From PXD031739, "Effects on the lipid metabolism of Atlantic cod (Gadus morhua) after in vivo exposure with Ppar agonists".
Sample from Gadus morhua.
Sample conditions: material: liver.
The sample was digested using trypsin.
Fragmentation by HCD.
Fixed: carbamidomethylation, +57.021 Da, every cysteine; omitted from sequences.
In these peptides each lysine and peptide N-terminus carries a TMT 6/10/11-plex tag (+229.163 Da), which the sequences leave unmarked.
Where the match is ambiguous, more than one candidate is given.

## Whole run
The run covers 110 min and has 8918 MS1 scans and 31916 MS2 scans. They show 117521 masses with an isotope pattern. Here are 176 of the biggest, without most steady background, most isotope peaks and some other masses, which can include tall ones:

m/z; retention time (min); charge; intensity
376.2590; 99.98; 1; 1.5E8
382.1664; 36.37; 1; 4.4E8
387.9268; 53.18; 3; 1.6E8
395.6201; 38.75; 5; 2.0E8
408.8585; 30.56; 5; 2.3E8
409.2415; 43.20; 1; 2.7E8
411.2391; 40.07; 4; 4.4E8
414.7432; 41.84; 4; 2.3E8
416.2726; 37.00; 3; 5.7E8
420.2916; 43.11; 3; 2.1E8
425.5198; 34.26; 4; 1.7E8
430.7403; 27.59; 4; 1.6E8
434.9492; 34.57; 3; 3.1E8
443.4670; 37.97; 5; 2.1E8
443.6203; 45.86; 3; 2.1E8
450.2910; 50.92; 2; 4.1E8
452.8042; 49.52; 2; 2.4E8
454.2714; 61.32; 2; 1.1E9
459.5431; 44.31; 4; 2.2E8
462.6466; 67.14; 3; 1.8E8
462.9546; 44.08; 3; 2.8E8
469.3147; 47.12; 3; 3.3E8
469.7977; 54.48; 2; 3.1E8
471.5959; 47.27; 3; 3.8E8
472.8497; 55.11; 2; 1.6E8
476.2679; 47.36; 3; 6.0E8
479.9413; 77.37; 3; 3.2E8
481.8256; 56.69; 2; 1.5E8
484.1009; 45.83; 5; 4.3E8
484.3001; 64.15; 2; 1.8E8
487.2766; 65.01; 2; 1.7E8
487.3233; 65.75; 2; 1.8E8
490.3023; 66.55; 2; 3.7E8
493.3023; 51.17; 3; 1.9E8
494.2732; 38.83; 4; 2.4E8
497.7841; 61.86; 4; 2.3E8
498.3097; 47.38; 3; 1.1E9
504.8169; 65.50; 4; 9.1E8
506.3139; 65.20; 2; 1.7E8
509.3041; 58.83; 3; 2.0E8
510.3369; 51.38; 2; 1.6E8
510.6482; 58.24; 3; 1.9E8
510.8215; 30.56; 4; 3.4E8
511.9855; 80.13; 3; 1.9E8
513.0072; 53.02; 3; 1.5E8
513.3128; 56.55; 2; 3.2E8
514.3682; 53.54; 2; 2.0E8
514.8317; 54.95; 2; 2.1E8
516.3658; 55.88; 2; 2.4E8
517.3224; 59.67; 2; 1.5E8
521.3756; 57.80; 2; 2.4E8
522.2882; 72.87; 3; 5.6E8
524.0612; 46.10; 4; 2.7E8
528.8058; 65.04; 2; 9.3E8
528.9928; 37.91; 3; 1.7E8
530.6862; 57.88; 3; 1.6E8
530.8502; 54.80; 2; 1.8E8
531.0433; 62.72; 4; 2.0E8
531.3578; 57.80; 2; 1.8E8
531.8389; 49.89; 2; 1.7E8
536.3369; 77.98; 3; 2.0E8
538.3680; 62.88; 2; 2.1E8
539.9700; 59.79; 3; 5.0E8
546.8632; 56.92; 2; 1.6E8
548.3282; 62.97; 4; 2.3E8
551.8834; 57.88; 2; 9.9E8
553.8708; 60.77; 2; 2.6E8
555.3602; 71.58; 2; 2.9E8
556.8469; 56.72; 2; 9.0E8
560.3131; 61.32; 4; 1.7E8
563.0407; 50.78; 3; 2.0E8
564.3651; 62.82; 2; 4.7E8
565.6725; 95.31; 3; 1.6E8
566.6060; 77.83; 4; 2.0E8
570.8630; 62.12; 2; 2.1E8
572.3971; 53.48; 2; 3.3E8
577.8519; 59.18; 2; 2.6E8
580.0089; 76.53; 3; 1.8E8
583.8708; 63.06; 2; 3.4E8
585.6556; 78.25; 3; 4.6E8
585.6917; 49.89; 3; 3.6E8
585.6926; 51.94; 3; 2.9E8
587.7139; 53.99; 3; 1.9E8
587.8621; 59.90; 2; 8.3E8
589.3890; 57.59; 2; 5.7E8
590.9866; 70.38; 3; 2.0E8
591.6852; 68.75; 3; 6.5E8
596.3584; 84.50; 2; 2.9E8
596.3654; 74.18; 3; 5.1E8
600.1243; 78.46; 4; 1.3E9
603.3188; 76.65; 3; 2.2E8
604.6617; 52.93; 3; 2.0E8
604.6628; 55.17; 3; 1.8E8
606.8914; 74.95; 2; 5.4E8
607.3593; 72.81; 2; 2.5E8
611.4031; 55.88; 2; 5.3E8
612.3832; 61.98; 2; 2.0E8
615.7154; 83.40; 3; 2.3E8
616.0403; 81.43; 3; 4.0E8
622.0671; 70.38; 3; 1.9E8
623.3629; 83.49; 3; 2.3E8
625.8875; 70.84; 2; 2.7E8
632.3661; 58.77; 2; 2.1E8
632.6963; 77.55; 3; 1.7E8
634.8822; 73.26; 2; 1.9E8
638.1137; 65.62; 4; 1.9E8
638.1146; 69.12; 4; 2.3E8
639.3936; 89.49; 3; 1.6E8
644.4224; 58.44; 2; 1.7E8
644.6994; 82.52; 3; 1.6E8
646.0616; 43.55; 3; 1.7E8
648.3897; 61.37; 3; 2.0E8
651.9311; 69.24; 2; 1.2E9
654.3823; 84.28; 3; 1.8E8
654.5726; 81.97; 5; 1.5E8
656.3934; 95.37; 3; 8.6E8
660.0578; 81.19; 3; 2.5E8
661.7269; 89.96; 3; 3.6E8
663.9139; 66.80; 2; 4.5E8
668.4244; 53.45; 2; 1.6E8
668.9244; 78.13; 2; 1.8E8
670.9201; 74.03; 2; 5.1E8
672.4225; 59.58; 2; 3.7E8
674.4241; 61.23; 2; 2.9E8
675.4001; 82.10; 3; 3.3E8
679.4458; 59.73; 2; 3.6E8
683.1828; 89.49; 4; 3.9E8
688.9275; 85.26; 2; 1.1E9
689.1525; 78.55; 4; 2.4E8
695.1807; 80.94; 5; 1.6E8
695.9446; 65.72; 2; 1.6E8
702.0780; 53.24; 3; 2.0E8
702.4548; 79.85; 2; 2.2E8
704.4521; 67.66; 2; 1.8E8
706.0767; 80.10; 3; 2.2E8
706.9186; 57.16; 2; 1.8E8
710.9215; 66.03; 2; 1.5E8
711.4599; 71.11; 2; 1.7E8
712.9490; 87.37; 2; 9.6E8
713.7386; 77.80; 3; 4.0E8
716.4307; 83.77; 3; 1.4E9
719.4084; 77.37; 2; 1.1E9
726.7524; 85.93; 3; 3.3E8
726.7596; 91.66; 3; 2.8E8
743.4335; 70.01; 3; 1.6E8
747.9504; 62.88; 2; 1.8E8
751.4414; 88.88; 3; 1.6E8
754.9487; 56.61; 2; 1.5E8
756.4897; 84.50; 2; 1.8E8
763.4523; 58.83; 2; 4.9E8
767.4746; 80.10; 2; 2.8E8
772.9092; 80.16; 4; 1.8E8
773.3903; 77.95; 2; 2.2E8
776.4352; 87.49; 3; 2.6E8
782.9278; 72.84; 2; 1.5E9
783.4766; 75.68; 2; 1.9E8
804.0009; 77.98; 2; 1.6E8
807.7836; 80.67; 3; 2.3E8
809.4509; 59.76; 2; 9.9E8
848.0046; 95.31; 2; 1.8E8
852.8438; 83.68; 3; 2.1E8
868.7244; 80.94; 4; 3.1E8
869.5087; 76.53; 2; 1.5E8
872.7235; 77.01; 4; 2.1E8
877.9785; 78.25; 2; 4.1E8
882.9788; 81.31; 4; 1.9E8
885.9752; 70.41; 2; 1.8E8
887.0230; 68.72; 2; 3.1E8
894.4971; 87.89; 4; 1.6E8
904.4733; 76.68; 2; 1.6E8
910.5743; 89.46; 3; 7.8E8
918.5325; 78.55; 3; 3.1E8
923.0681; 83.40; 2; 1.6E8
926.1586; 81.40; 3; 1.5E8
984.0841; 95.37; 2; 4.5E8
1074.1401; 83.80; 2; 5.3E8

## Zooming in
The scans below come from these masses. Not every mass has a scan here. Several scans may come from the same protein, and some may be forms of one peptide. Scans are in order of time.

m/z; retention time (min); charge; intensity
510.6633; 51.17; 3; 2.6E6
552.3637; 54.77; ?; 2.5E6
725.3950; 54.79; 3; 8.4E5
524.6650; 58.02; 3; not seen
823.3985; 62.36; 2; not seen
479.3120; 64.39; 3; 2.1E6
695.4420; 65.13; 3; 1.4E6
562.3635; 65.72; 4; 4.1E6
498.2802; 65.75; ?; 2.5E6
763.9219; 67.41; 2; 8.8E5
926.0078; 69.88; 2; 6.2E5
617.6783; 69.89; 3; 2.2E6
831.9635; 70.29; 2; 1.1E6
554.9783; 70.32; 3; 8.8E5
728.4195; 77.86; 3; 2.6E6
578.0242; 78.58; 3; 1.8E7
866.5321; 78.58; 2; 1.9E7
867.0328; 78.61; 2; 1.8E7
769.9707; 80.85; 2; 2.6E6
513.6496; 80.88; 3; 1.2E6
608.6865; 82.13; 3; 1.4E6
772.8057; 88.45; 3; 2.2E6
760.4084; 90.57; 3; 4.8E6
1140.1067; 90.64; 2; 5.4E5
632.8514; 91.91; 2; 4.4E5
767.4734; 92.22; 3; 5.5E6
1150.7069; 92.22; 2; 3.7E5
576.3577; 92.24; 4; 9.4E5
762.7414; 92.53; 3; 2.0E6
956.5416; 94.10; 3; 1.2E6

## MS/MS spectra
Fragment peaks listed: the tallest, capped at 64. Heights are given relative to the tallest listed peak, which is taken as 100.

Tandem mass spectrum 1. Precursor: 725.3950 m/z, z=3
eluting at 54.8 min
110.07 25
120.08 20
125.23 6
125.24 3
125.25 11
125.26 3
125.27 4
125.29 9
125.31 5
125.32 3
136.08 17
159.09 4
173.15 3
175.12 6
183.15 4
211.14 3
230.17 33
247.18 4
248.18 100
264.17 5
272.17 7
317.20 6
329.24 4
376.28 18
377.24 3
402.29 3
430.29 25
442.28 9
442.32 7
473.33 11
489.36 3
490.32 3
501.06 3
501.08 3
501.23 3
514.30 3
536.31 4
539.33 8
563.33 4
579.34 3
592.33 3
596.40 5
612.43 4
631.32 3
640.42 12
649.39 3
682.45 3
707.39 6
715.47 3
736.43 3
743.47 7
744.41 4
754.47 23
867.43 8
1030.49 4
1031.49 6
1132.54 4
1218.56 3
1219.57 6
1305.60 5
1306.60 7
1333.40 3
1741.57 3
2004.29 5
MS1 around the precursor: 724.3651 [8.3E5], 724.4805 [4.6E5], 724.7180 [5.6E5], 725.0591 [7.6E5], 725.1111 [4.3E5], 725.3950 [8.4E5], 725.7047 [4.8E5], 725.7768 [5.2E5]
Sequence: SLPINISSTYCGAHAVPR at M+2
ID confidence: probable, 90%
Source protein: imidazolonepropionase (AMDHD1, A0A8C5BJS9)
Ion assignments: 110.07 (imm H) | 136.08 (imm Y) | 175.12 (y1+) | 230.17 (intact tag) | 272.17 (y2+) | 317.20 (b1+) | 402.29 (a2+) | 430.29 (b2+) | 442.28 (y4+) | 579.34 (y5+) | 612.43 (a4+) | 640.42 (b4+) | 707.39 (y7+) | 754.47 (b5+) | 867.43 (y8+) | 1030.49 (y9+) | 1031.49 (y9+ M+1) | 1218.56 (y11+) | 1219.57 (y11+ M+1) | 1305.60 (y12+) | 1306.60 (y12+ M+1)

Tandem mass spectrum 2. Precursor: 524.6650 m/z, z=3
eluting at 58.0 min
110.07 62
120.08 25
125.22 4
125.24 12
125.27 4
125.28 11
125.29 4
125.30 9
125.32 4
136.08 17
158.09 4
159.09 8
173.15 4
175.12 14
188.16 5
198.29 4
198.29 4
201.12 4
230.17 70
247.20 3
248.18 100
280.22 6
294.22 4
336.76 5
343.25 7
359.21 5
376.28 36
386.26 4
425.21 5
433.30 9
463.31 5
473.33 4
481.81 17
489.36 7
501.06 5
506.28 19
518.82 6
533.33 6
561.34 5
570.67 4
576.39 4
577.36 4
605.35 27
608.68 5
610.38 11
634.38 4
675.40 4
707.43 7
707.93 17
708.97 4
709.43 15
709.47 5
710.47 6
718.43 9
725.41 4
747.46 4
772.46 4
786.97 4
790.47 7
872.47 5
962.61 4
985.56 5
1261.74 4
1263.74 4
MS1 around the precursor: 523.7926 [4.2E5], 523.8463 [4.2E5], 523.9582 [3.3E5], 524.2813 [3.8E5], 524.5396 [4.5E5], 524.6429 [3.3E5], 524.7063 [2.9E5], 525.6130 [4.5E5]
Sequence: KIFDFSK
ID confidence: confident, 99%
Source protein: Ectonucleoside triphosphate diphosphohydrolase 1 (A0A8C5FBC8)
Ion assignments: 120.08 (imm F) | 230.17 (intact tag) | 294.22 (b1++) | 376.28 (y1+) | 463.31 (y2+) | 481.81 (b4++) | 610.38 (y3+) | 725.41 (y4+) | 872.47 (y5+) | 962.61 (b4+) | 985.56 (y6+)

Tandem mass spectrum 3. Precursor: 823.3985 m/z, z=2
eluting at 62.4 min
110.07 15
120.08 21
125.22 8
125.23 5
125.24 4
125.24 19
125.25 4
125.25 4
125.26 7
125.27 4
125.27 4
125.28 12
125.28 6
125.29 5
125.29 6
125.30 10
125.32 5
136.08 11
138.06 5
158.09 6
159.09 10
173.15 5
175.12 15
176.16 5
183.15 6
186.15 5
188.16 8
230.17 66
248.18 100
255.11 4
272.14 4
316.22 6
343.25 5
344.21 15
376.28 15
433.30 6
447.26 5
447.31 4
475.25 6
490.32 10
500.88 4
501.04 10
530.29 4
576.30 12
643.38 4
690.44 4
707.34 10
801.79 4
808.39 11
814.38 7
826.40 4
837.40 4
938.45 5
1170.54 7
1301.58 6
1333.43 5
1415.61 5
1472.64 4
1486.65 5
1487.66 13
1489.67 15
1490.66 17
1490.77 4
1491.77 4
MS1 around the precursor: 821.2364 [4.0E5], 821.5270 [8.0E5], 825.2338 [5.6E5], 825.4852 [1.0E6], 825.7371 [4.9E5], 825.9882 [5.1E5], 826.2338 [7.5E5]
Sequence: NMTMTWSQFNR at M+1
ID confidence: confident, 99%
Source protein: Signal transducer and activator of transcription (stat5a, A0A8C5B2T9)
Ion assignments: 120.08 (imm F) | 158.09 (y1-NH3+) | 159.09 (imm W) | 175.12 (y1+) | 230.17 (intact tag) | 272.14 (y2-NH3+) | 316.22 (a1+) | 344.21 (b1+) | 447.26 (a2+) | 475.25 (b2+) | 576.30 (b3+) | 707.34 (b4+) | 808.39 (b5+) | 814.38 (parent-NH3++) | 837.40 (y6+) | 938.45 (y7+) | 1170.54 (y9+) | 1301.58 (y10+)

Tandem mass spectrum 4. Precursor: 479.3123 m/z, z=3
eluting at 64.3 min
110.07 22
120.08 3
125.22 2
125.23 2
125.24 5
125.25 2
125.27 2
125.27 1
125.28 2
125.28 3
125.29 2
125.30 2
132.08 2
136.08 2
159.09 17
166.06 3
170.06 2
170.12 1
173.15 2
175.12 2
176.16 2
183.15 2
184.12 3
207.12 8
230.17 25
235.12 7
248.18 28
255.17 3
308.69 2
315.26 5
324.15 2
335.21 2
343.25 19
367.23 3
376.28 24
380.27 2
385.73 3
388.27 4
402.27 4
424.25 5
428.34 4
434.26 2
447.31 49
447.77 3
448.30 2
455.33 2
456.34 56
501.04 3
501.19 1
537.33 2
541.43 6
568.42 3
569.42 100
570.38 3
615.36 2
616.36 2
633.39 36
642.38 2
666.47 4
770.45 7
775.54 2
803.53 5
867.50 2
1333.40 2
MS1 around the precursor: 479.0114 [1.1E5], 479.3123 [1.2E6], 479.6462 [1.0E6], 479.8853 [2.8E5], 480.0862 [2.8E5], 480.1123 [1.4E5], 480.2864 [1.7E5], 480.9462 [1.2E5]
Sequence: LLLPHWAK
ID confidence: confident, 99%
Source protein: Glucosylceramidase (gba1, A0A8C4ZRJ9)
Ion assignments: 110.07 (imm H) | 159.09 (imm W) | 207.12 (internal-PH-CO) | 230.17 (intact tag) | 235.12 (internal-PH) | 308.69 (y3-NH3++) | 315.26 (a1+) | 324.15 (internal-HW) | 343.25 (b1+) | 376.28 (y1+) | 385.73 (y4++) | 402.27 (b5++) | 428.34 (a2+) | 434.26 (y5++) | 447.31 (y2+) | 456.34 (b2+) | 541.43 (a3+) | 569.42 (b3+) | 616.36 (y3-NH3+) | 633.39 (y3+) | 666.47 (b4+) | 770.45 (y4+) | 775.54 (a5+) | 803.53 (b5+) | 867.50 (y5+)

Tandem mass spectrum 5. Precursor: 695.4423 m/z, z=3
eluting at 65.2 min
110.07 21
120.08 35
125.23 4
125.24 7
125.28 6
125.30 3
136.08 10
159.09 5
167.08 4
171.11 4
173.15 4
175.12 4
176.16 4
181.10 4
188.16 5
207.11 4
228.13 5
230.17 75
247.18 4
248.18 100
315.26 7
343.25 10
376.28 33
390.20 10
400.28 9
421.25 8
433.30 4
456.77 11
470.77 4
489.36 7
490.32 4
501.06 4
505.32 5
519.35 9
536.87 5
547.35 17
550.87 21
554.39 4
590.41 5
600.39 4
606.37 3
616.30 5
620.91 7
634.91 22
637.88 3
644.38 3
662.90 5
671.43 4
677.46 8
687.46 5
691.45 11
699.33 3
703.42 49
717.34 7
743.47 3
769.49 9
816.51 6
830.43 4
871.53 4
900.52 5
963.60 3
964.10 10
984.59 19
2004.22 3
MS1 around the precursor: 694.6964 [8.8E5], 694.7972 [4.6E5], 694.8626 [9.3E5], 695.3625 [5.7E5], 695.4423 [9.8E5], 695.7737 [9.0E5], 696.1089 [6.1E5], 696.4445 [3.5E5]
Sequence: LGFPVKPAIPTEK
ID confidence: confident, 99%
Source protein: RNA binding motif protein 26 (rbm26, A0A8C5BBP1)
Ion assignments: 120.08 (imm F) | 230.17 (intact tag) | 315.26 (a1+) | 343.25 (b1+) | 376.28 (y1+) | 400.28 (b2+) | 505.32 (y2+) | 519.35 (a3+) | 547.35 (b3+) | 550.87 (b6++) | 554.39 (internal-PVK) | 606.37 (y3+) | 634.91 (b8++) | 671.43 (y8++) | 691.45 (b9++) | 703.42 (y4+) | 743.47 (b5+) | 769.49 (y10++) | 816.51 (y5+) | 871.53 (y12++) | 984.59 (y7+)

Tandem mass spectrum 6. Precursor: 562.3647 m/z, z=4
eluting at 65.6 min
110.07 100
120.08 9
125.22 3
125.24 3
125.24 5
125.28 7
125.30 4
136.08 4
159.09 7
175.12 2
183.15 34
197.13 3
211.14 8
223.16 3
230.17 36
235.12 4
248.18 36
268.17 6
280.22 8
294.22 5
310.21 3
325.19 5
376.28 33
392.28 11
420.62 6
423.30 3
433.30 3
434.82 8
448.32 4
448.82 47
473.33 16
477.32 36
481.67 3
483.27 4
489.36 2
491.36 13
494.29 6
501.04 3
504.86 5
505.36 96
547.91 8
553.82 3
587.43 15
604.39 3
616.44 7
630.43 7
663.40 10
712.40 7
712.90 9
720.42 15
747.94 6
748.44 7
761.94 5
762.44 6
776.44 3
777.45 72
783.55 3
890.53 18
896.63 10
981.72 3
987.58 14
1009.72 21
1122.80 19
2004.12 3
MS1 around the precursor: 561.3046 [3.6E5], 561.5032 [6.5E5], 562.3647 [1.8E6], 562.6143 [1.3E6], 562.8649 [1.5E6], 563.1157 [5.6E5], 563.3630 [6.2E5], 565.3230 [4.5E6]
Sequence: KPVLLLHPLGGWTK
ID confidence: confident, 99%
Source protein: 3'-phosphoadenosine 5'-phosphosulfate synthase 1 (PAPSS1, A0A8C5C0W0)
Ion assignments: 110.07 (imm H) | 159.09 (imm W) | 183.15 (internal-PL-CO) | 197.13 (internal-PV) | 211.14 (internal-PL) | 230.17 (intact tag) | 235.12 (internal-HP) | 268.17 (internal-PLG) | 294.22 (b1++) | 310.21 (internal-PVL) | 325.19 (internal-PLGG) | 376.28 (y1+) | 392.28 (b3++) | 420.62 (b7+++) | 423.30 (internal-PVLL) | 448.82 (b4++) | 477.32 (y2+) | 494.29 (y7++) | 505.36 (b5++) | 553.82 (y8-H2O++) | 587.43 (b1+) | 630.43 (b7++) | 663.40 (y3+) | 720.42 (y4+) | 777.45 (y5+) | 783.55 (b3+) | 890.53 (y6+) | 896.63 (b4+) | 981.72 (a5+) | 987.58 (y7+) | 1009.72 (b5+) | 1122.80 (b6+)

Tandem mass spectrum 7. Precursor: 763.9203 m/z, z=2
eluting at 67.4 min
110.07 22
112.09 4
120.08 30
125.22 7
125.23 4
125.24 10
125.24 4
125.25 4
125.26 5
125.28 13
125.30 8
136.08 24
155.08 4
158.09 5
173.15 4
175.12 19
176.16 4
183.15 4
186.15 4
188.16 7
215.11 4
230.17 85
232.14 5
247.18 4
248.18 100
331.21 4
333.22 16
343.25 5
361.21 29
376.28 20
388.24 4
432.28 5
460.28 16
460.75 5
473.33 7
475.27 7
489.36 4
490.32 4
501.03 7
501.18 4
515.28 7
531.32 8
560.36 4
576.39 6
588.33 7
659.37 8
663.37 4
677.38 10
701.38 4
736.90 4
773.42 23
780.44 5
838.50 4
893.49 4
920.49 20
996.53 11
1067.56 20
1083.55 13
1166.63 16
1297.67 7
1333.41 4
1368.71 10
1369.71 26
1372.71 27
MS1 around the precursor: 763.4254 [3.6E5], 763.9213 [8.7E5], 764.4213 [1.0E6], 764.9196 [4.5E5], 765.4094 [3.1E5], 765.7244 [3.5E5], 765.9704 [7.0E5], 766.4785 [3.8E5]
Sequence: MVAGANFYIVGR
ID confidence: confident, 99%
Source protein: 3'-phosphoadenosine 5'-phosphosulfate synthase 1 (PAPSS1, A0A8C5C0W0)
Ion assignments: 112.09 (imm R-NH3) | 120.08 (imm F) | 136.08 (imm Y) | 158.09 (y1-NH3+) | 175.12 (y1+) | 215.11 (y2-NH3+) | 230.17 (intact tag) | 232.14 (y2+) | 331.21 (y3+) | 333.22 (a1+) | 361.21 (b1+) | 432.28 (a2+) | 460.28 (b2+) | 531.32 (b3+) | 588.33 (b4+) | 659.37 (b5+) | 773.42 (b6+) | 920.49 (b7+) | 996.53 (y9+) | 1067.56 (y10+) | 1083.55 (b8+) | 1166.63 (y11+)

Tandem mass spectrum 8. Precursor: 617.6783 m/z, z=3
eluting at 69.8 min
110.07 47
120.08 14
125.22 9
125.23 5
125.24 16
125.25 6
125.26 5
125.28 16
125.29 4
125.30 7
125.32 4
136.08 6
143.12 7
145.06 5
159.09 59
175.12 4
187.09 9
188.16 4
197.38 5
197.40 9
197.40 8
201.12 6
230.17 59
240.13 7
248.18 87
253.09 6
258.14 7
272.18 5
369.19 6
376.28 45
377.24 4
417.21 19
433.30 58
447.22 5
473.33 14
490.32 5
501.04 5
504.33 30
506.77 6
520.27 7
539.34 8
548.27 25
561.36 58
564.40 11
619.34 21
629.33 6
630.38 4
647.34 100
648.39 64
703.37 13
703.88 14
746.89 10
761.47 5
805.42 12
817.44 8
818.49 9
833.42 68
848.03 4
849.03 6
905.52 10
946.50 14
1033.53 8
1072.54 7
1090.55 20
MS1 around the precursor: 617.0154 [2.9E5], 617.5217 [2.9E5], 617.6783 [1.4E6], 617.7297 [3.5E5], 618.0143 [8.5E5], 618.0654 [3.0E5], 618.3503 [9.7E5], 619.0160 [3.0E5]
Sequence: GCTVWLSGLSGAGK
ID confidence: confident, 99%
Source protein: 3'-phosphoadenosine 5'-phosphosulfate synthase 1 (PAPSS1, A0A8C5C0W0)
Ion assignments: 145.06 (internal-SG) | 159.09 (imm W) | 201.12 (internal-TV) | 230.17 (intact tag) | 240.13 (internal-LSG-H2O) | 258.14 (internal-LSG) | 376.28 (y1+) | 433.30 (y2+) | 447.22 (b2+) | 504.33 (y3+) | 520.27 (a3+) | 548.27 (b3+) | 561.36 (y4+) | 619.34 (a4+) | 629.33 (b4-H2O+) | 630.38 (y5-H2O+) | 647.34 (b4+) | 648.39 (y5+) | 761.47 (y6+) | 805.42 (a5+) | 818.49 (y7+) | 833.42 (b5+) | 905.52 (y8+) | 946.50 (b6+) | 1033.53 (b7+) | 1072.54 (b8-H2O+) | 1090.55 (b8+)

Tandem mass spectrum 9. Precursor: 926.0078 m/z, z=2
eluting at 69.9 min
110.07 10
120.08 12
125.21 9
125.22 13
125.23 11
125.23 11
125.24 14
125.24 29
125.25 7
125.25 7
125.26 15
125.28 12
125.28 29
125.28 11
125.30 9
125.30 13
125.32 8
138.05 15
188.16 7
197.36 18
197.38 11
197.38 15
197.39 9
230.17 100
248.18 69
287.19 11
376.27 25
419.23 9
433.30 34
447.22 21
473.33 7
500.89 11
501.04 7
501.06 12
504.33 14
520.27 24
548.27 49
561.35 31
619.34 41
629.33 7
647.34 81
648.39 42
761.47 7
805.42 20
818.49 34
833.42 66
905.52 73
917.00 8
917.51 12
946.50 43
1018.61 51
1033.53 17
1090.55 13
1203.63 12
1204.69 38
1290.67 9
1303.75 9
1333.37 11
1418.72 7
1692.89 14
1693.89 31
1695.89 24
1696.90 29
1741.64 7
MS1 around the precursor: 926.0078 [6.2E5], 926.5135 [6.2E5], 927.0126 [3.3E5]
Same neutral mass as scan 8, at another charge and at about the same time. The peaks in common include scan 8's y1+, y2+, y3+, y4+, y5+, y6+, y7+ and y8+.
Sequence: GCTVWLSGLSGAGK
ID confidence: probable, 90%
Source protein: 3'-phosphoadenosine 5'-phosphosulfate synthase 1 (PAPSS1, A0A8C5C0W0)
Ion assignments: 230.17 (intact tag) | 287.19 (b1+) | 376.27 (y1+) | 419.23 (a2+) | 433.30 (y2+) | 447.22 (b2+) | 504.33 (y3+) | 520.27 (a3+) | 548.27 (b3+) | 561.35 (y4+) | 619.34 (a4+) | 629.33 (b4-H2O+) | 647.34 (b4+) | 648.39 (y5+) | 761.47 (y6+) | 805.42 (a5+) | 818.49 (y7+) | 833.42 (b5+) | 905.52 (y8+) | 917.00 (parent-H2O++) | 917.51 (parent-H2O++ M+1) | 946.50 (b6+) | 1018.61 (y9+) | 1033.53 (b7+) | 1090.55 (b8+) | 1203.63 (b9+) | 1204.69 (y10+) | 1290.67 (b10+) | 1303.75 (y11+) | 1418.72 (b12+)

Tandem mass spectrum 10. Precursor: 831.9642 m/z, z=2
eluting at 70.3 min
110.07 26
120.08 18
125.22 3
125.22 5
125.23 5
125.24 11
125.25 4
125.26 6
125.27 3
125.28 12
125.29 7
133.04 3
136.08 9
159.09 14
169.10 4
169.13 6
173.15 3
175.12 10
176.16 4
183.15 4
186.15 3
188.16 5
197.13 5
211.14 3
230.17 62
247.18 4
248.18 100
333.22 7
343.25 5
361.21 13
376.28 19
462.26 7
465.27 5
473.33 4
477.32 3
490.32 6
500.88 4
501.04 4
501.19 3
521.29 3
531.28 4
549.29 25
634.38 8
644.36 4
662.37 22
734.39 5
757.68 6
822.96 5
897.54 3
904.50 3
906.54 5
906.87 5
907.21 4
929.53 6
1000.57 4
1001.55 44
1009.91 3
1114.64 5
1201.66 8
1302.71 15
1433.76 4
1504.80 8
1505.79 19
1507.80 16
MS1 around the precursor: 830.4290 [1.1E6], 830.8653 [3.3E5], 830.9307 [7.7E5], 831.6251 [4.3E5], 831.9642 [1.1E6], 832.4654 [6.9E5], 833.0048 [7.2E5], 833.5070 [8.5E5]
Sequence: MTSLPAVAAGGFVGR
ID confidence: confident, 99%
Source protein: Ig-like domain-containing protein (A0A8C5BN38)
Ion assignments: 120.08 (imm F) | 175.12 (y1+) | 230.17 (intact tag) | 333.22 (a1+) | 361.21 (b1+) | 462.26 (b2+) | 521.29 (a3+) | 531.28 (b3-H2O+) | 549.29 (b3+) | 634.38 (a4+) | 644.36 (b4-H2O+) | 662.37 (b4+) | 734.39 (y8+) | 822.96 (parent-H2O++) | 904.50 (y10+) | 929.53 (b7+) | 1000.57 (b8+) | 1001.55 (y11+) | 1114.64 (y12+) | 1201.66 (y13+) | 1302.71 (y14+)

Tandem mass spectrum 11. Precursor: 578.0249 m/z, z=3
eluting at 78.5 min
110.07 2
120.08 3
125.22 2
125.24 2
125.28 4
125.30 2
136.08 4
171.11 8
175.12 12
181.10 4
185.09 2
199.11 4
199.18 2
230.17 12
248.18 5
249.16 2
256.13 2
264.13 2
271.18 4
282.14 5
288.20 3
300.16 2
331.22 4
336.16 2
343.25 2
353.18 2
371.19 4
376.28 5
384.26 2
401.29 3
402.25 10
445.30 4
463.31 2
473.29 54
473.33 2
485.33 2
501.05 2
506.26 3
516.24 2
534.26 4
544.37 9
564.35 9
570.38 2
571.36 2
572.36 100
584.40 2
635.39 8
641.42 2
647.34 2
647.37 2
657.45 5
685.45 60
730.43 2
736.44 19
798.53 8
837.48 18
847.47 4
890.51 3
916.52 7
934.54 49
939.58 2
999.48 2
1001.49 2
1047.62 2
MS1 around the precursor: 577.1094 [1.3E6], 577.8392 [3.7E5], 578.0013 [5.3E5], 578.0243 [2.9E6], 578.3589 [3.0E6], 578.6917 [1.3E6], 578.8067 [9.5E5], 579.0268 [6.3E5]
Sequence: TAAVLLPTTAYILR
ID confidence: confident, 99%
Source protein: imidazolonepropionase (AMDHD1, A0A8C5BJS9)
Ion assignments: 136.08 (imm Y) | 171.11 (internal-AV) | 175.12 (y1+) | 181.10 (internal-PT-H2O) | 199.11 (internal-PT) | 230.17 (intact tag) | 271.18 (y2-NH3+) | 282.14 (internal-PTT-H2O) | 288.20 (y2+) | 300.16 (internal-PTT) | 331.22 (b1+) | 336.16 (internal-TAY) | 371.19 (internal-PTTA) | 384.26 (y3-NH3+) | 401.29 (y3+) | 402.25 (b2+) | 445.30 (a3+) | 473.29 (b3+) | 534.26 (internal-PTTAY) | 544.37 (a4+) | 564.35 (y4+) | 572.36 (b4+) | 635.39 (y5+) | 647.34 (internal-PTTAYI) | 657.45 (a5+) | 685.45 (b5+) | 736.44 (y6+) | 798.53 (b6+) | 837.48 (y7+) | 916.52 (y8-H2O+) | 934.54 (y8+) | 1047.62 (y9+)

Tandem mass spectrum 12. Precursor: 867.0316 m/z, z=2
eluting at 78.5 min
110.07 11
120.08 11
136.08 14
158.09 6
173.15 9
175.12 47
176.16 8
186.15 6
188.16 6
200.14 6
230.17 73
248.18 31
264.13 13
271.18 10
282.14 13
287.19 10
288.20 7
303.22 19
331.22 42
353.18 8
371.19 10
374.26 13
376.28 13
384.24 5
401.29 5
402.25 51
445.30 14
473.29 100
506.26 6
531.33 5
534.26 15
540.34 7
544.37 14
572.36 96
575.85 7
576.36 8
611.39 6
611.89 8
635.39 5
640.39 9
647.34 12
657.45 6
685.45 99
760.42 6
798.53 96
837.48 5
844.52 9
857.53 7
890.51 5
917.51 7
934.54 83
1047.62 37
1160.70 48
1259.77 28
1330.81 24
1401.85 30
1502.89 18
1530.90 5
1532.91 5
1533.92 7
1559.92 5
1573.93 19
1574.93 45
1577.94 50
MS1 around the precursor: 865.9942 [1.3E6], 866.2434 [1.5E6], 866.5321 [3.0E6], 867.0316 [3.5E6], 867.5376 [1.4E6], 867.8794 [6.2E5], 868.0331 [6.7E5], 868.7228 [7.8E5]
Sequence: TAAVLLPTTAYILR at M+1
ID confidence: confident, 99%
Source protein: imidazolonepropionase (AMDHD1, A0A8C5BJS9)
Ion assignments: 136.08 (imm Y) | 158.09 (y1-NH3+) | 175.12 (y1+) | 230.17 (intact tag) | 271.18 (y2-NH3+) | 288.20 (y2+) | 303.22 (a1+) | 331.22 (b1+) | 371.19 (internal-PTTA) | 374.26 (a2+) | 384.24 (b2-H2O+) | 401.29 (y3+) | 402.25 (b2+) | 445.30 (a3+) | 473.29 (b3+) | 534.26 (internal-PTTAY) | 544.37 (a4+) | 572.36 (b4+) | 635.39 (y5+) | 647.34 (internal-PTTAYI) | 657.45 (a5+) | 685.45 (b5+) | 798.53 (b6+) | 837.48 (y7+) | 857.53 (parent-H2O++) | 917.51 (y8-NH3+) | 934.54 (y8+) | 1047.62 (y9+) | 1160.70 (y10+) | 1259.77 (y11+) | 1330.81 (y12+) | 1401.85 (y13+)

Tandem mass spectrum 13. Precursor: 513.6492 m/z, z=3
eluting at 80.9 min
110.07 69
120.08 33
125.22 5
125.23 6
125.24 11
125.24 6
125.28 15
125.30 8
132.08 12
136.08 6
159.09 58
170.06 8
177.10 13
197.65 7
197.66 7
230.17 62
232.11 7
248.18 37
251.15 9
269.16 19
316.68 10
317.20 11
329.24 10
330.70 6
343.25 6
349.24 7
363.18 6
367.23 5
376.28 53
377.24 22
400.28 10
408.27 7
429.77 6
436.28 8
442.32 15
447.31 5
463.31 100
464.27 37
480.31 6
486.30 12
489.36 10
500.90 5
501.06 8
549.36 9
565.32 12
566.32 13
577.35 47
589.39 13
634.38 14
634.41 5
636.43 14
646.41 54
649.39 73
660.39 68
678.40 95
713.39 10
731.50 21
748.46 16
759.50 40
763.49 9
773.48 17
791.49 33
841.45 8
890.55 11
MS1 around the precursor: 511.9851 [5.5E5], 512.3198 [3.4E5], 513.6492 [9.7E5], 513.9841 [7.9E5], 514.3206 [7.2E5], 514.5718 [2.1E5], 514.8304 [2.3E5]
Sequence: SFITIVWSK
ID confidence: confident, 99%
Source protein: Ig-like domain-containing protein (A0A8C5BN38)
Ion assignments: 120.08 (imm F) | 159.09 (imm W) | 230.17 (intact tag) | 316.68 (y3-NH3++) | 317.20 (b1+) | 376.28 (y1+) | 436.28 (a2+) | 463.31 (y2+) | 464.27 (b2+) | 549.36 (a3+) | 577.35 (b3+) | 649.39 (y3+) | 660.39 (b4-H2O+) | 678.40 (b4+) | 748.46 (y4+) | 763.49 (a5+) | 773.48 (b5-H2O+) | 791.49 (b5+) | 890.55 (b6+)

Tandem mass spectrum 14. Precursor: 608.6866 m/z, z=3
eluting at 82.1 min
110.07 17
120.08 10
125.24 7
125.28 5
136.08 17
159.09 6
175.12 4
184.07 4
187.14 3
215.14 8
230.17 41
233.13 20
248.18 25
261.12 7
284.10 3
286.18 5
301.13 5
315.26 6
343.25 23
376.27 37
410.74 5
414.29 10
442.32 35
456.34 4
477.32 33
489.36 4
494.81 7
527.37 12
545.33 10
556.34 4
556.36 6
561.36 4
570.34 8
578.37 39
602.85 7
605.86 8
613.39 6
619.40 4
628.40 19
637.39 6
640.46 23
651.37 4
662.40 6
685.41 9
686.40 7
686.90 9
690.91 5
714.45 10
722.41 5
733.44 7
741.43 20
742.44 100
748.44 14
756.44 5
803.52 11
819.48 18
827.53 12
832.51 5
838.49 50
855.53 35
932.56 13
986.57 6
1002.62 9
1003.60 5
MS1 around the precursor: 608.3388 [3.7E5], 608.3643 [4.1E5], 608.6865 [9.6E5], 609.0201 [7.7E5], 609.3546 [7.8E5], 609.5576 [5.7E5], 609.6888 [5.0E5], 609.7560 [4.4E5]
Sequence: LVWNLMPYTTK
ID confidence: confident, 99%
Source protein: Signal transducer and activator of transcription (stat5a, A0A8C5B2T9)
Ion assignments: 136.08 (imm Y) | 159.09 (imm W) | 230.17 (intact tag) | 233.13 (internal-PY-CO) | 261.12 (internal-PY) | 301.13 (internal-WN) | 315.26 (a1+) | 343.25 (b1+) | 376.27 (y1+) | 410.74 (y5-H2O++) | 442.32 (b2+) | 477.32 (y2+) | 578.37 (y3+) | 628.40 (b3+) | 714.45 (a4+) | 741.43 (y4+) | 742.44 (b4+) | 827.53 (a5+) | 838.49 (y5+) | 855.53 (b5+) | 986.57 (b6+)

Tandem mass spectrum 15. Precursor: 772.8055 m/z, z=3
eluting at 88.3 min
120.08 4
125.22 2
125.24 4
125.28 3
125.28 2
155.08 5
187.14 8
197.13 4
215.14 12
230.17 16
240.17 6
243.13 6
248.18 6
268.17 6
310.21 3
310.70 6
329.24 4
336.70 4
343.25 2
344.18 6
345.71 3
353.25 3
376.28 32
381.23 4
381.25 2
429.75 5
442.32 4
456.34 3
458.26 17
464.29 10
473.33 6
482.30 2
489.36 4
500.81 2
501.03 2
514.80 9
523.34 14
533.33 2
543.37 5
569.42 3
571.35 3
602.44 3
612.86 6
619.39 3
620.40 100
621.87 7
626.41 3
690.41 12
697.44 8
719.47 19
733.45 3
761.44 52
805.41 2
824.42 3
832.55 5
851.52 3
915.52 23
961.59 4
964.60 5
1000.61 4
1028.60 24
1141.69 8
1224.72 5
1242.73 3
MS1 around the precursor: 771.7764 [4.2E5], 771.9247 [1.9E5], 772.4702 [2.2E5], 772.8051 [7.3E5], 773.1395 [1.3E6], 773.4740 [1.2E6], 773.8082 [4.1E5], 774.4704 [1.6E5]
Sequence: VLTM[Oxidation]APGLITLEIVPFK
ID confidence: confident, 99%
Source protein: 3'-phosphoadenosine 5'-phosphosulfate synthase 1 (PAPSS1, A0A8C5C0W0)
Ion assignments: 120.08 (imm F) | 155.08 (internal-PG) | 187.14 (internal-LT-CO) | 197.13 (internal-VP) | 215.14 (internal-LT) | 230.17 (intact tag) | 243.13 (internal-LE) | 268.17 (internal-PGL) | 310.21 (internal-IVP) | 310.70 (y3++) | 329.24 (b1+) | 344.18 (internal-TLE) | 376.28 (y1+) | 381.25 (internal-PGLI) | 442.32 (b2+) | 482.30 (internal-PGLIT) | 523.34 (y2+) | 543.37 (b3+) | 620.40 (y3+) | 626.41 (b4-CH4SO+) | 690.41 (b4+) | 697.44 (b5-CH4SO+) | 719.47 (y4+) | 733.45 (a5+) | 761.44 (b5+) | 832.55 (y5+) | 851.52 (b7-CH4SO+) | 915.52 (b7+) | 961.59 (y6+) | 964.60 (b8-CH4SO+) | 1000.61 (a8+) | 1028.60 (b8+) | 1141.69 (b9+) | 1224.72 (b10-H2O+) | 1242.73 (b10+)

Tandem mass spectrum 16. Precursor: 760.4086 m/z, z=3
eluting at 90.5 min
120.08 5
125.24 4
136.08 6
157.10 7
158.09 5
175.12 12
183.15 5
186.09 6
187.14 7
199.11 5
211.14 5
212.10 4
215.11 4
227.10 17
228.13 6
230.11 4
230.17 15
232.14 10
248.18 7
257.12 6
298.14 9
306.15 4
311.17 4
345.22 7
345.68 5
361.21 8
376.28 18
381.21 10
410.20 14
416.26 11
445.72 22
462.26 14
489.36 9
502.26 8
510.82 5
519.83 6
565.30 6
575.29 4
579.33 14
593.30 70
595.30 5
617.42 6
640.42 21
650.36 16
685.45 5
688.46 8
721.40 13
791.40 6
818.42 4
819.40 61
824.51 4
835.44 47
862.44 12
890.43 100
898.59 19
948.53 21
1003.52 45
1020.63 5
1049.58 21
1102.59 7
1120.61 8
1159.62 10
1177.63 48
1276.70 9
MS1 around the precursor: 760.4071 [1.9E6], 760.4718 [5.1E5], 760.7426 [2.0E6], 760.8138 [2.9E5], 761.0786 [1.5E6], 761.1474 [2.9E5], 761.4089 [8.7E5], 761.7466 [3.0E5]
Sequence: MTMPEALVGATINAAYALGR
ID confidence: confident, 99%
Source protein: imidazolonepropionase (AMDHD1, A0A8C5BJS9)
Ion assignments: 136.08 (imm Y) | 157.10 (internal-VG) | 158.09 (y1-NH3+) | 175.12 (y1+) | 186.09 (internal-NA) | 199.11 (internal-PE-CO) | 212.10 (internal-GAT-H2O) | 215.11 (y2-NH3+) | 227.10 (internal-PE) | 228.13 (internal-IN) | 230.11 (internal-GAT) | 230.17 (intact tag) | 232.14 (y2+) | 257.12 (internal-NAA) | 298.14 (internal-PEA) | 306.15 (internal-AAY) | 345.22 (y3+) | 361.21 (b1+) | 416.26 (y4+) | 462.26 (b2+) | 565.30 (a3+) | 575.29 (b3-H2O+) | 579.33 (y5+) | 593.30 (b3+) | 650.36 (y6+) | 721.40 (y7+) | 791.40 (a5+) | 818.42 (y8-NH3+) | 819.40 (b5+) | 835.44 (y8+) | 862.44 (a6+) | 890.43 (b6+) | 948.53 (y9+) | 1003.52 (b7+) | 1049.58 (y10+) | 1102.59 (b8+) | 1120.61 (y11+) | 1159.62 (b9+) | 1177.63 (y12+) | 1276.70 (y13+)

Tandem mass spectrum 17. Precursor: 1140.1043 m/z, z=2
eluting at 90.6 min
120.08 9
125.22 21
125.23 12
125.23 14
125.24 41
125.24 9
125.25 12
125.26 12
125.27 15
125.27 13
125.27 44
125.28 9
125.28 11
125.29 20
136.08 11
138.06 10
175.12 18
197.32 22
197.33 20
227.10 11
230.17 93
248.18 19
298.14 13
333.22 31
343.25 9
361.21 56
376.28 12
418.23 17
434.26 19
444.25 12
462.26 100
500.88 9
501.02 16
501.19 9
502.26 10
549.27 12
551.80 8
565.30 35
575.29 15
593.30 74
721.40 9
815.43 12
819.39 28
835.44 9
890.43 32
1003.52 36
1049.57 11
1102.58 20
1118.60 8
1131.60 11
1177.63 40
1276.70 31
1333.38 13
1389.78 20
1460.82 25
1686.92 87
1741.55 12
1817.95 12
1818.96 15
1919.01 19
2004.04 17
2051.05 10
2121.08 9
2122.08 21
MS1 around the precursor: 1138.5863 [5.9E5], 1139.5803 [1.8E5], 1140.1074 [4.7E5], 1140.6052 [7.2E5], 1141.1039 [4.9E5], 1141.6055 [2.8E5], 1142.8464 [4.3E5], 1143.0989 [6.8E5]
The same neutral mass as scan 16, at another charge and at about the same time. The peaks in common include scan 16's b7+, b8+, y1+, y7+, y8+, y10+, y12+ and y13+.
Sequence: MTMPEALVGATINAAYALGR
ID confidence: confident, 99%
Source protein: imidazolonepropionase (AMDHD1, A0A8C5BJS9)
Ion assignments: 136.08 (imm Y) | 175.12 (y1+) | 227.10 (internal-PE) | 230.17 (intact tag) | 298.14 (internal-PEA) | 333.22 (a1+) | 361.21 (b1+) | 434.26 (a2+) | 444.25 (b2-H2O+) | 462.26 (b2+) | 565.30 (a3+) | 575.29 (b3-H2O+) | 593.30 (b3+) | 721.40 (y7+) | 819.39 (b5+) | 835.44 (y8+) | 890.43 (b6+) | 1003.52 (b7+) | 1049.57 (y10+) | 1102.58 (b8+) | 1131.60 (parent-NH3++) | 1177.63 (y12+) | 1276.70 (y13+) | 1389.78 (y14+) | 1460.82 (y15+) | 1686.92 (y17+) | 1817.95 (y18+) | 1818.96 (y18+ M+1) | 1919.01 (y19+)

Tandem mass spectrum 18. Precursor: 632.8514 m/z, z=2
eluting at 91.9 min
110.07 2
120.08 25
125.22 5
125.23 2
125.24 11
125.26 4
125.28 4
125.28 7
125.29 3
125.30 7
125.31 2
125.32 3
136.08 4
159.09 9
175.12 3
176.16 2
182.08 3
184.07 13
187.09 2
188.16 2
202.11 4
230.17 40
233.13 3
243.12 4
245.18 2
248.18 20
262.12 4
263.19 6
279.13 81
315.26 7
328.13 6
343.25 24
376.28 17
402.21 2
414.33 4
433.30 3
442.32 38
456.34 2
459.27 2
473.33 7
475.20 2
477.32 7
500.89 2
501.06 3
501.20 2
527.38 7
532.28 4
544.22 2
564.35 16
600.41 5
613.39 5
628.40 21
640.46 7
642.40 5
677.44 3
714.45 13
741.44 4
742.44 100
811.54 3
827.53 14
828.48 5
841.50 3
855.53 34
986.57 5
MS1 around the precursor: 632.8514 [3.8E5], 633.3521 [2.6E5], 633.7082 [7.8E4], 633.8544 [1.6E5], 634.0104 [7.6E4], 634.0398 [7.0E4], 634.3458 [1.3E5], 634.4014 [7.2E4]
Compared with scan 14, this peptide measures about 559.35 Da lighter. The peaks in common include that scan's b1+, b2+, b3+, b4+, b5+ and b6+. Moved by the same mass: that scan's y4+ to 182.08 (y1+ here), y5+ to 279.13 (y2+ here).
Sequence: LVWNLMPY
ID confidence: confident, 99%
Source protein: Signal transducer and activator of transcription (stat5a, A0A8C5B2T9)
Ion assignments: 136.08 (imm Y) | 159.09 (imm W) | 182.08 (y1+) | 230.17 (intact tag) | 279.13 (y2+) | 315.26 (a1+) | 343.25 (b1+) | 414.33 (a2+) | 442.32 (b2+) | 600.41 (a3+) | 628.40 (b3+) | 714.45 (a4+) | 742.44 (b4+) | 827.53 (a5+) | 855.53 (b5+) | 986.57 (b6+)

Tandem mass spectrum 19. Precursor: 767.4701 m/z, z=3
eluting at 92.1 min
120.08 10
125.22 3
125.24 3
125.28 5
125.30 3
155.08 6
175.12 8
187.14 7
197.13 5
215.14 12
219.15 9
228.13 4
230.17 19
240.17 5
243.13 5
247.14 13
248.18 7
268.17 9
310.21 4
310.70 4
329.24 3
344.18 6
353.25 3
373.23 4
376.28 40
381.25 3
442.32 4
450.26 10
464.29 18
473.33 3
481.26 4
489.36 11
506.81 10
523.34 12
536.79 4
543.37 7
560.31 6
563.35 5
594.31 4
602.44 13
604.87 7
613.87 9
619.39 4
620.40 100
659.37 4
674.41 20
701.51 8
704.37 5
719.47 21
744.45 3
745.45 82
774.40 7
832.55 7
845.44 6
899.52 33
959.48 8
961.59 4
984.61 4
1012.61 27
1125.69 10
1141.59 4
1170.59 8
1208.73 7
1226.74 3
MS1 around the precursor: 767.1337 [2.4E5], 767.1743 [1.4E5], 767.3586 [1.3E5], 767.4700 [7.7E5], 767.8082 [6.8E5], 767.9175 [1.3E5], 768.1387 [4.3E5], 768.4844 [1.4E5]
Compared with scan 15, this peptide measures about 16.01 Da lighter. The peaks in common include scan 15's b3+, y1+, y2+, y3+, y3++, y4+, y5+ and y6+. Moved by the same mass: that scan's b4+ to 674.41, b5+ to 745.45, b7+ to 899.52, b8+ to 1012.61, b9+ to 1125.69.
Sequence: VLTMAPGLITLEIVPFK
ID confidence: probable, 90%
Source protein: 3'-phosphoadenosine 5'-phosphosulfate synthase 1 (PAPSS1, A0A8C5C0W0)
Ion assignments: 120.08 (imm F) | 155.08 (internal-PG) | 187.14 (internal-LT-CO) | 197.13 (internal-VP) | 215.14 (internal-LT) | 230.17 (intact tag) | 243.13 (internal-LE) | 268.17 (internal-PGL) | 310.21 (internal-IVP) | 310.70 (y3++) | 329.24 (b1+) | 344.18 (internal-TLE) | 376.28 (y1+) | 381.25 (internal-PGLI) | 442.32 (b2+) | 523.34 (y2+) | 543.37 (b3+) | 620.40 (y3+) | 674.41 (b4+) | 719.47 (y4+) | 745.45 (b5+) | 832.55 (y5+) | 899.52 (b7+) | 961.59 (y6+) | 984.61 (a8+) | 1012.61 (b8+) | 1125.69 (b9+) | 1208.73 (b10-H2O+) | 1226.74 (b10+)

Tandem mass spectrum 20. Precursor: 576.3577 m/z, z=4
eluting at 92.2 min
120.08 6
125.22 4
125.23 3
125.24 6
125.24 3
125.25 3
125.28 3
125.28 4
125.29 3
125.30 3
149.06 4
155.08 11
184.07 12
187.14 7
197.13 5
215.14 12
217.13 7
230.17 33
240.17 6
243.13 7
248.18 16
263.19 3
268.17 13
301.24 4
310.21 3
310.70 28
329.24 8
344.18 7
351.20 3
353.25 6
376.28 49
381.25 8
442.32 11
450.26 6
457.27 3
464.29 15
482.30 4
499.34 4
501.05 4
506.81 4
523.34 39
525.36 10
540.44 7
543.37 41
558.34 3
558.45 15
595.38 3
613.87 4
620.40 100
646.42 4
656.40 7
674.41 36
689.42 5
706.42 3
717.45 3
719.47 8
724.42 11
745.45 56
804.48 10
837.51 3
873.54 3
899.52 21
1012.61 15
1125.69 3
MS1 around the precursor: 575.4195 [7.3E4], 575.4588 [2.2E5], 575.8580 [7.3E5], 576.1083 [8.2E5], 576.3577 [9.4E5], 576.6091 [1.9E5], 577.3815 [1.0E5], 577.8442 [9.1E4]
Sequence: VLTMAPGLITLEIVPFK at M+2
ID confidence: confident, 99%
Source protein: 3'-phosphoadenosine 5'-phosphosulfate synthase 1 (PAPSS1, A0A8C5C0W0)
Ion assignments: 120.08 (imm F) | 155.08 (internal-PG) | 187.14 (internal-LT-CO) | 197.13 (internal-VP) | 215.14 (internal-LT) | 230.17 (intact tag) | 243.13 (internal-LE) | 268.17 (internal-PGL) | 301.24 (a1+) | 310.21 (internal-IVP) | 310.70 (y3++) | 329.24 (b1+) | 344.18 (internal-TLE) | 376.28 (y1+) | 381.25 (internal-PGLI) | 442.32 (b2+) | 457.27 (internal-ITLE) | 482.30 (internal-PGLIT) | 523.34 (y2+) | 525.36 (b3-H2O+) | 543.37 (b3+) | 595.38 (internal-PGLITL) | 620.40 (y3+) | 646.42 (a4+) | 656.40 (b4-H2O+) | 674.41 (b4+) | 717.45 (a5+) | 719.47 (y4+) | 745.45 (b5+) | 899.52 (b7+) | 1012.61 (b8+) | 1125.69 (b9+)

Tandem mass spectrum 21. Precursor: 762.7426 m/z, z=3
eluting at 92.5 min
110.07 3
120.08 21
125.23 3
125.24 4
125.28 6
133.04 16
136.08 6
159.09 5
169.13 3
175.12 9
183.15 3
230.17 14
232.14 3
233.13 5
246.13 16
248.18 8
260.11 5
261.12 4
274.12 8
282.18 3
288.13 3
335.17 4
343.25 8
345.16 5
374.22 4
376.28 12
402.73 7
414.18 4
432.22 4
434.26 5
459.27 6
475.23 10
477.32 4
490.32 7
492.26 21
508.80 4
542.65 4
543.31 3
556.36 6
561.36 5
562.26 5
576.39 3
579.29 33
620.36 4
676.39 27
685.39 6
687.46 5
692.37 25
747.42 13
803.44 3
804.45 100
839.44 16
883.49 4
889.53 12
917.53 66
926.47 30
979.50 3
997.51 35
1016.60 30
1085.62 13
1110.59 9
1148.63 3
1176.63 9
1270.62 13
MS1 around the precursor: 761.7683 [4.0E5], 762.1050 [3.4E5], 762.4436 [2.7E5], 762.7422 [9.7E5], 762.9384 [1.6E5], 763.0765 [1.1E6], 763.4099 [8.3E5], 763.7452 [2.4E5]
Sequence: LFADAGLVCIASFISPYGR
ID confidence: confident, 99%
Source protein: 3'-phosphoadenosine 5'-phosphosulfate synthase 1 (PAPSS1, A0A8C5C0W0)
Ion assignments: 120.08 (imm F) | 133.04 (imm C(cam)) | 136.08 (imm Y) | 175.12 (y1+) | 230.17 (intact tag) | 232.14 (y2+) | 233.13 (internal-PY-CO) | 246.13 (internal-CI-CO) | 260.11 (internal-VC) | 261.12 (internal-PY) | 274.12 (internal-CI) | 343.25 (b1+) | 345.16 (internal-CIA) | 475.23 (y4-NH3+) | 490.32 (b2+) | 492.26 (y4+) | 561.36 (b3+) | 562.26 (y5-NH3+) | 579.29 (y5+) | 676.39 (b4+) | 692.37 (y6+) | 747.42 (b5+) | 804.45 (b6+) | 839.44 (y7+) | 889.53 (a7+) | 917.53 (b7+) | 926.47 (y8+) | 979.50 (y9-H2O+) | 997.51 (y9+) | 1016.60 (b8+) | 1110.59 (y10+) | 1148.63 (a9+) | 1176.63 (b9+) | 1270.62 (y11+)

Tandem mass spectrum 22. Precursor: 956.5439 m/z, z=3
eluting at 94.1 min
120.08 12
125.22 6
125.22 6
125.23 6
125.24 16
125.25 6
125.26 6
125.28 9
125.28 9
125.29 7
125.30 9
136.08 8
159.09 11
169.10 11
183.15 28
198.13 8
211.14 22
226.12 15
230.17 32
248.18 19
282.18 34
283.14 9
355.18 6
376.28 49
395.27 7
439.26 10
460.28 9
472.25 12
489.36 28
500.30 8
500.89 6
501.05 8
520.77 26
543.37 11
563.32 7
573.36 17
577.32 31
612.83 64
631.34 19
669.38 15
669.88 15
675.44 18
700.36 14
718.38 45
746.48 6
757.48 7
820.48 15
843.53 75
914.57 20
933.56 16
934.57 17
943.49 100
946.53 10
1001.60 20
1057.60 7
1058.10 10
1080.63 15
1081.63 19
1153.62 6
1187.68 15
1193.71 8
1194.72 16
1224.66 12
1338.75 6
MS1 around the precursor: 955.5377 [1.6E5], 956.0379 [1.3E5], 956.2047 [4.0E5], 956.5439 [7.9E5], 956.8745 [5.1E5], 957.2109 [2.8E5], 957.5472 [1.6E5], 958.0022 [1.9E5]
Sequence: AQAMSPQPLALLASAWSAPAWLK at M+1
ID confidence: confident, 99%
Source protein: Glucosylceramidase (gba1, A0A8C4ZRJ9)
Ion assignments: 159.09 (imm W) | 230.17 (intact tag) | 282.18 (internal-PLA) | 355.18 (internal-PAW) | 376.28 (y1+) | 395.27 (internal-PLAL) | 489.36 (y2+) | 500.30 (b3+) | 631.34 (b4+) | 675.44 (y3+) | 700.36 (b5-H2O+) | 718.38 (b5+) | 746.48 (y4+) | 843.53 (y5+) | 914.57 (y6+) | 943.49 (b7+) | 1001.60 (y7+) | 1153.62 (b9+) | 1187.68 (y8+) | 1224.66 (b10+)

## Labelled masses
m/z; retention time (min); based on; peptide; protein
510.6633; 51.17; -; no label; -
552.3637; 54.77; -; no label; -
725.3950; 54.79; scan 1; SLPINISSTYCGAHAVPR at M+2; AMDHD1
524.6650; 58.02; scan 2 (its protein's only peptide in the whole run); KIFDFSK; Ectonucleoside triphosphate diphosphohydrolase 1 (A0A8C5FBC8) (rests on one peptide)
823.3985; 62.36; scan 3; NMTMTWSQFNR at M+1; stat5a
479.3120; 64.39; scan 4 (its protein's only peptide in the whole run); LLLPHWAK; gba1 (rests on one peptide)
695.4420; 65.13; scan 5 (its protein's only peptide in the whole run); LGFPVKPAIPTEK; rbm26 (rests on one peptide)
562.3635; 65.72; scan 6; KPVLLLHPLGGWTK; PAPSS1
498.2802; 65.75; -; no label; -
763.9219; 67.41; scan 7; MVAGANFYIVGR; PAPSS1
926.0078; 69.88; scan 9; GCTVWLSGLSGAGK; PAPSS1
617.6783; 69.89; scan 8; GCTVWLSGLSGAGK; PAPSS1
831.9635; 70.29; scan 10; MTSLPAVAAGGFVGR; Ig-like domain-containing protein (A0A8C5BN38)
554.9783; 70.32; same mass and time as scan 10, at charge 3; MTSLPAVAAGGFVGR; Ig-like domain-containing protein (A0A8C5BN38)
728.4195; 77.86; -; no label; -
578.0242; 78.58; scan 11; TAAVLLPTTAYILR; AMDHD1
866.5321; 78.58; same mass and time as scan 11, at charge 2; TAAVLLPTTAYILR; AMDHD1
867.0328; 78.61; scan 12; TAAVLLPTTAYILR at M+1; AMDHD1
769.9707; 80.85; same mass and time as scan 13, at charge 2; SFITIVWSK; Ig-like domain-containing protein (A0A8C5BN38)
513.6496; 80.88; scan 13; SFITIVWSK; Ig-like domain-containing protein (A0A8C5BN38)
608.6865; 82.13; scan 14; LVWNLMPYTTK; stat5a
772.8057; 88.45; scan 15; VLTM[Oxidation]APGLITLEIVPFK; PAPSS1
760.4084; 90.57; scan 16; MTMPEALVGATINAAYALGR; AMDHD1
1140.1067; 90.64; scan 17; MTMPEALVGATINAAYALGR; AMDHD1
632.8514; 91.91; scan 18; LVWNLMPY; stat5a
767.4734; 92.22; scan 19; VLTMAPGLITLEIVPFK; PAPSS1
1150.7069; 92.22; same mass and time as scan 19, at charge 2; VLTMAPGLITLEIVPFK; PAPSS1
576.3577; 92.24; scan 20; VLTMAPGLITLEIVPFK at M+2; PAPSS1
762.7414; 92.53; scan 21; LFADAGLVCIASFISPYGR; PAPSS1
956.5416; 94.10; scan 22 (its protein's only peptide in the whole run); AQAMSPQPLALLASAWSAPAWLK at M+1; gba1 (rests on one peptide)

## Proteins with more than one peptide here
- Scans 1, 11, 12, 16 and 17: 3 peptides of imidazolonepropionase (AMDHD1, A0A8C5BJS9). These scans cover residues 179-196, 300-313 and 357-376 of its 432 residues.
- Scans 3, 14 and 18: 3 peptides of Signal transducer and activator of transcription (stat5a, A0A8C5B2T9). These scans cover residues 550-560 and 643-653 of its 786 residues.
- Scans 4 and 22: 2 peptides of Glucosylceramidase (gba1, A0A8C4ZRJ9). These scans cover residues 186-208 and 308-315 of its 519 residues.
- Scans 6, 7, 8, 9, 15, 19, 20 and 21: 5 peptides of 3'-phosphoadenosine 5'-phosphosulfate synthase 1 (PAPSS1, A0A8C5C0W0). These scans cover residues 47-60, 114-132, 441-454, 506-517 and 540-556 of its 631 residues.
- Scans 10 and 13: 2 peptides of Ig-like domain-containing protein (A0A8C5BN38). These scans cover residues 33-41 and 207-221 of its 494 residues.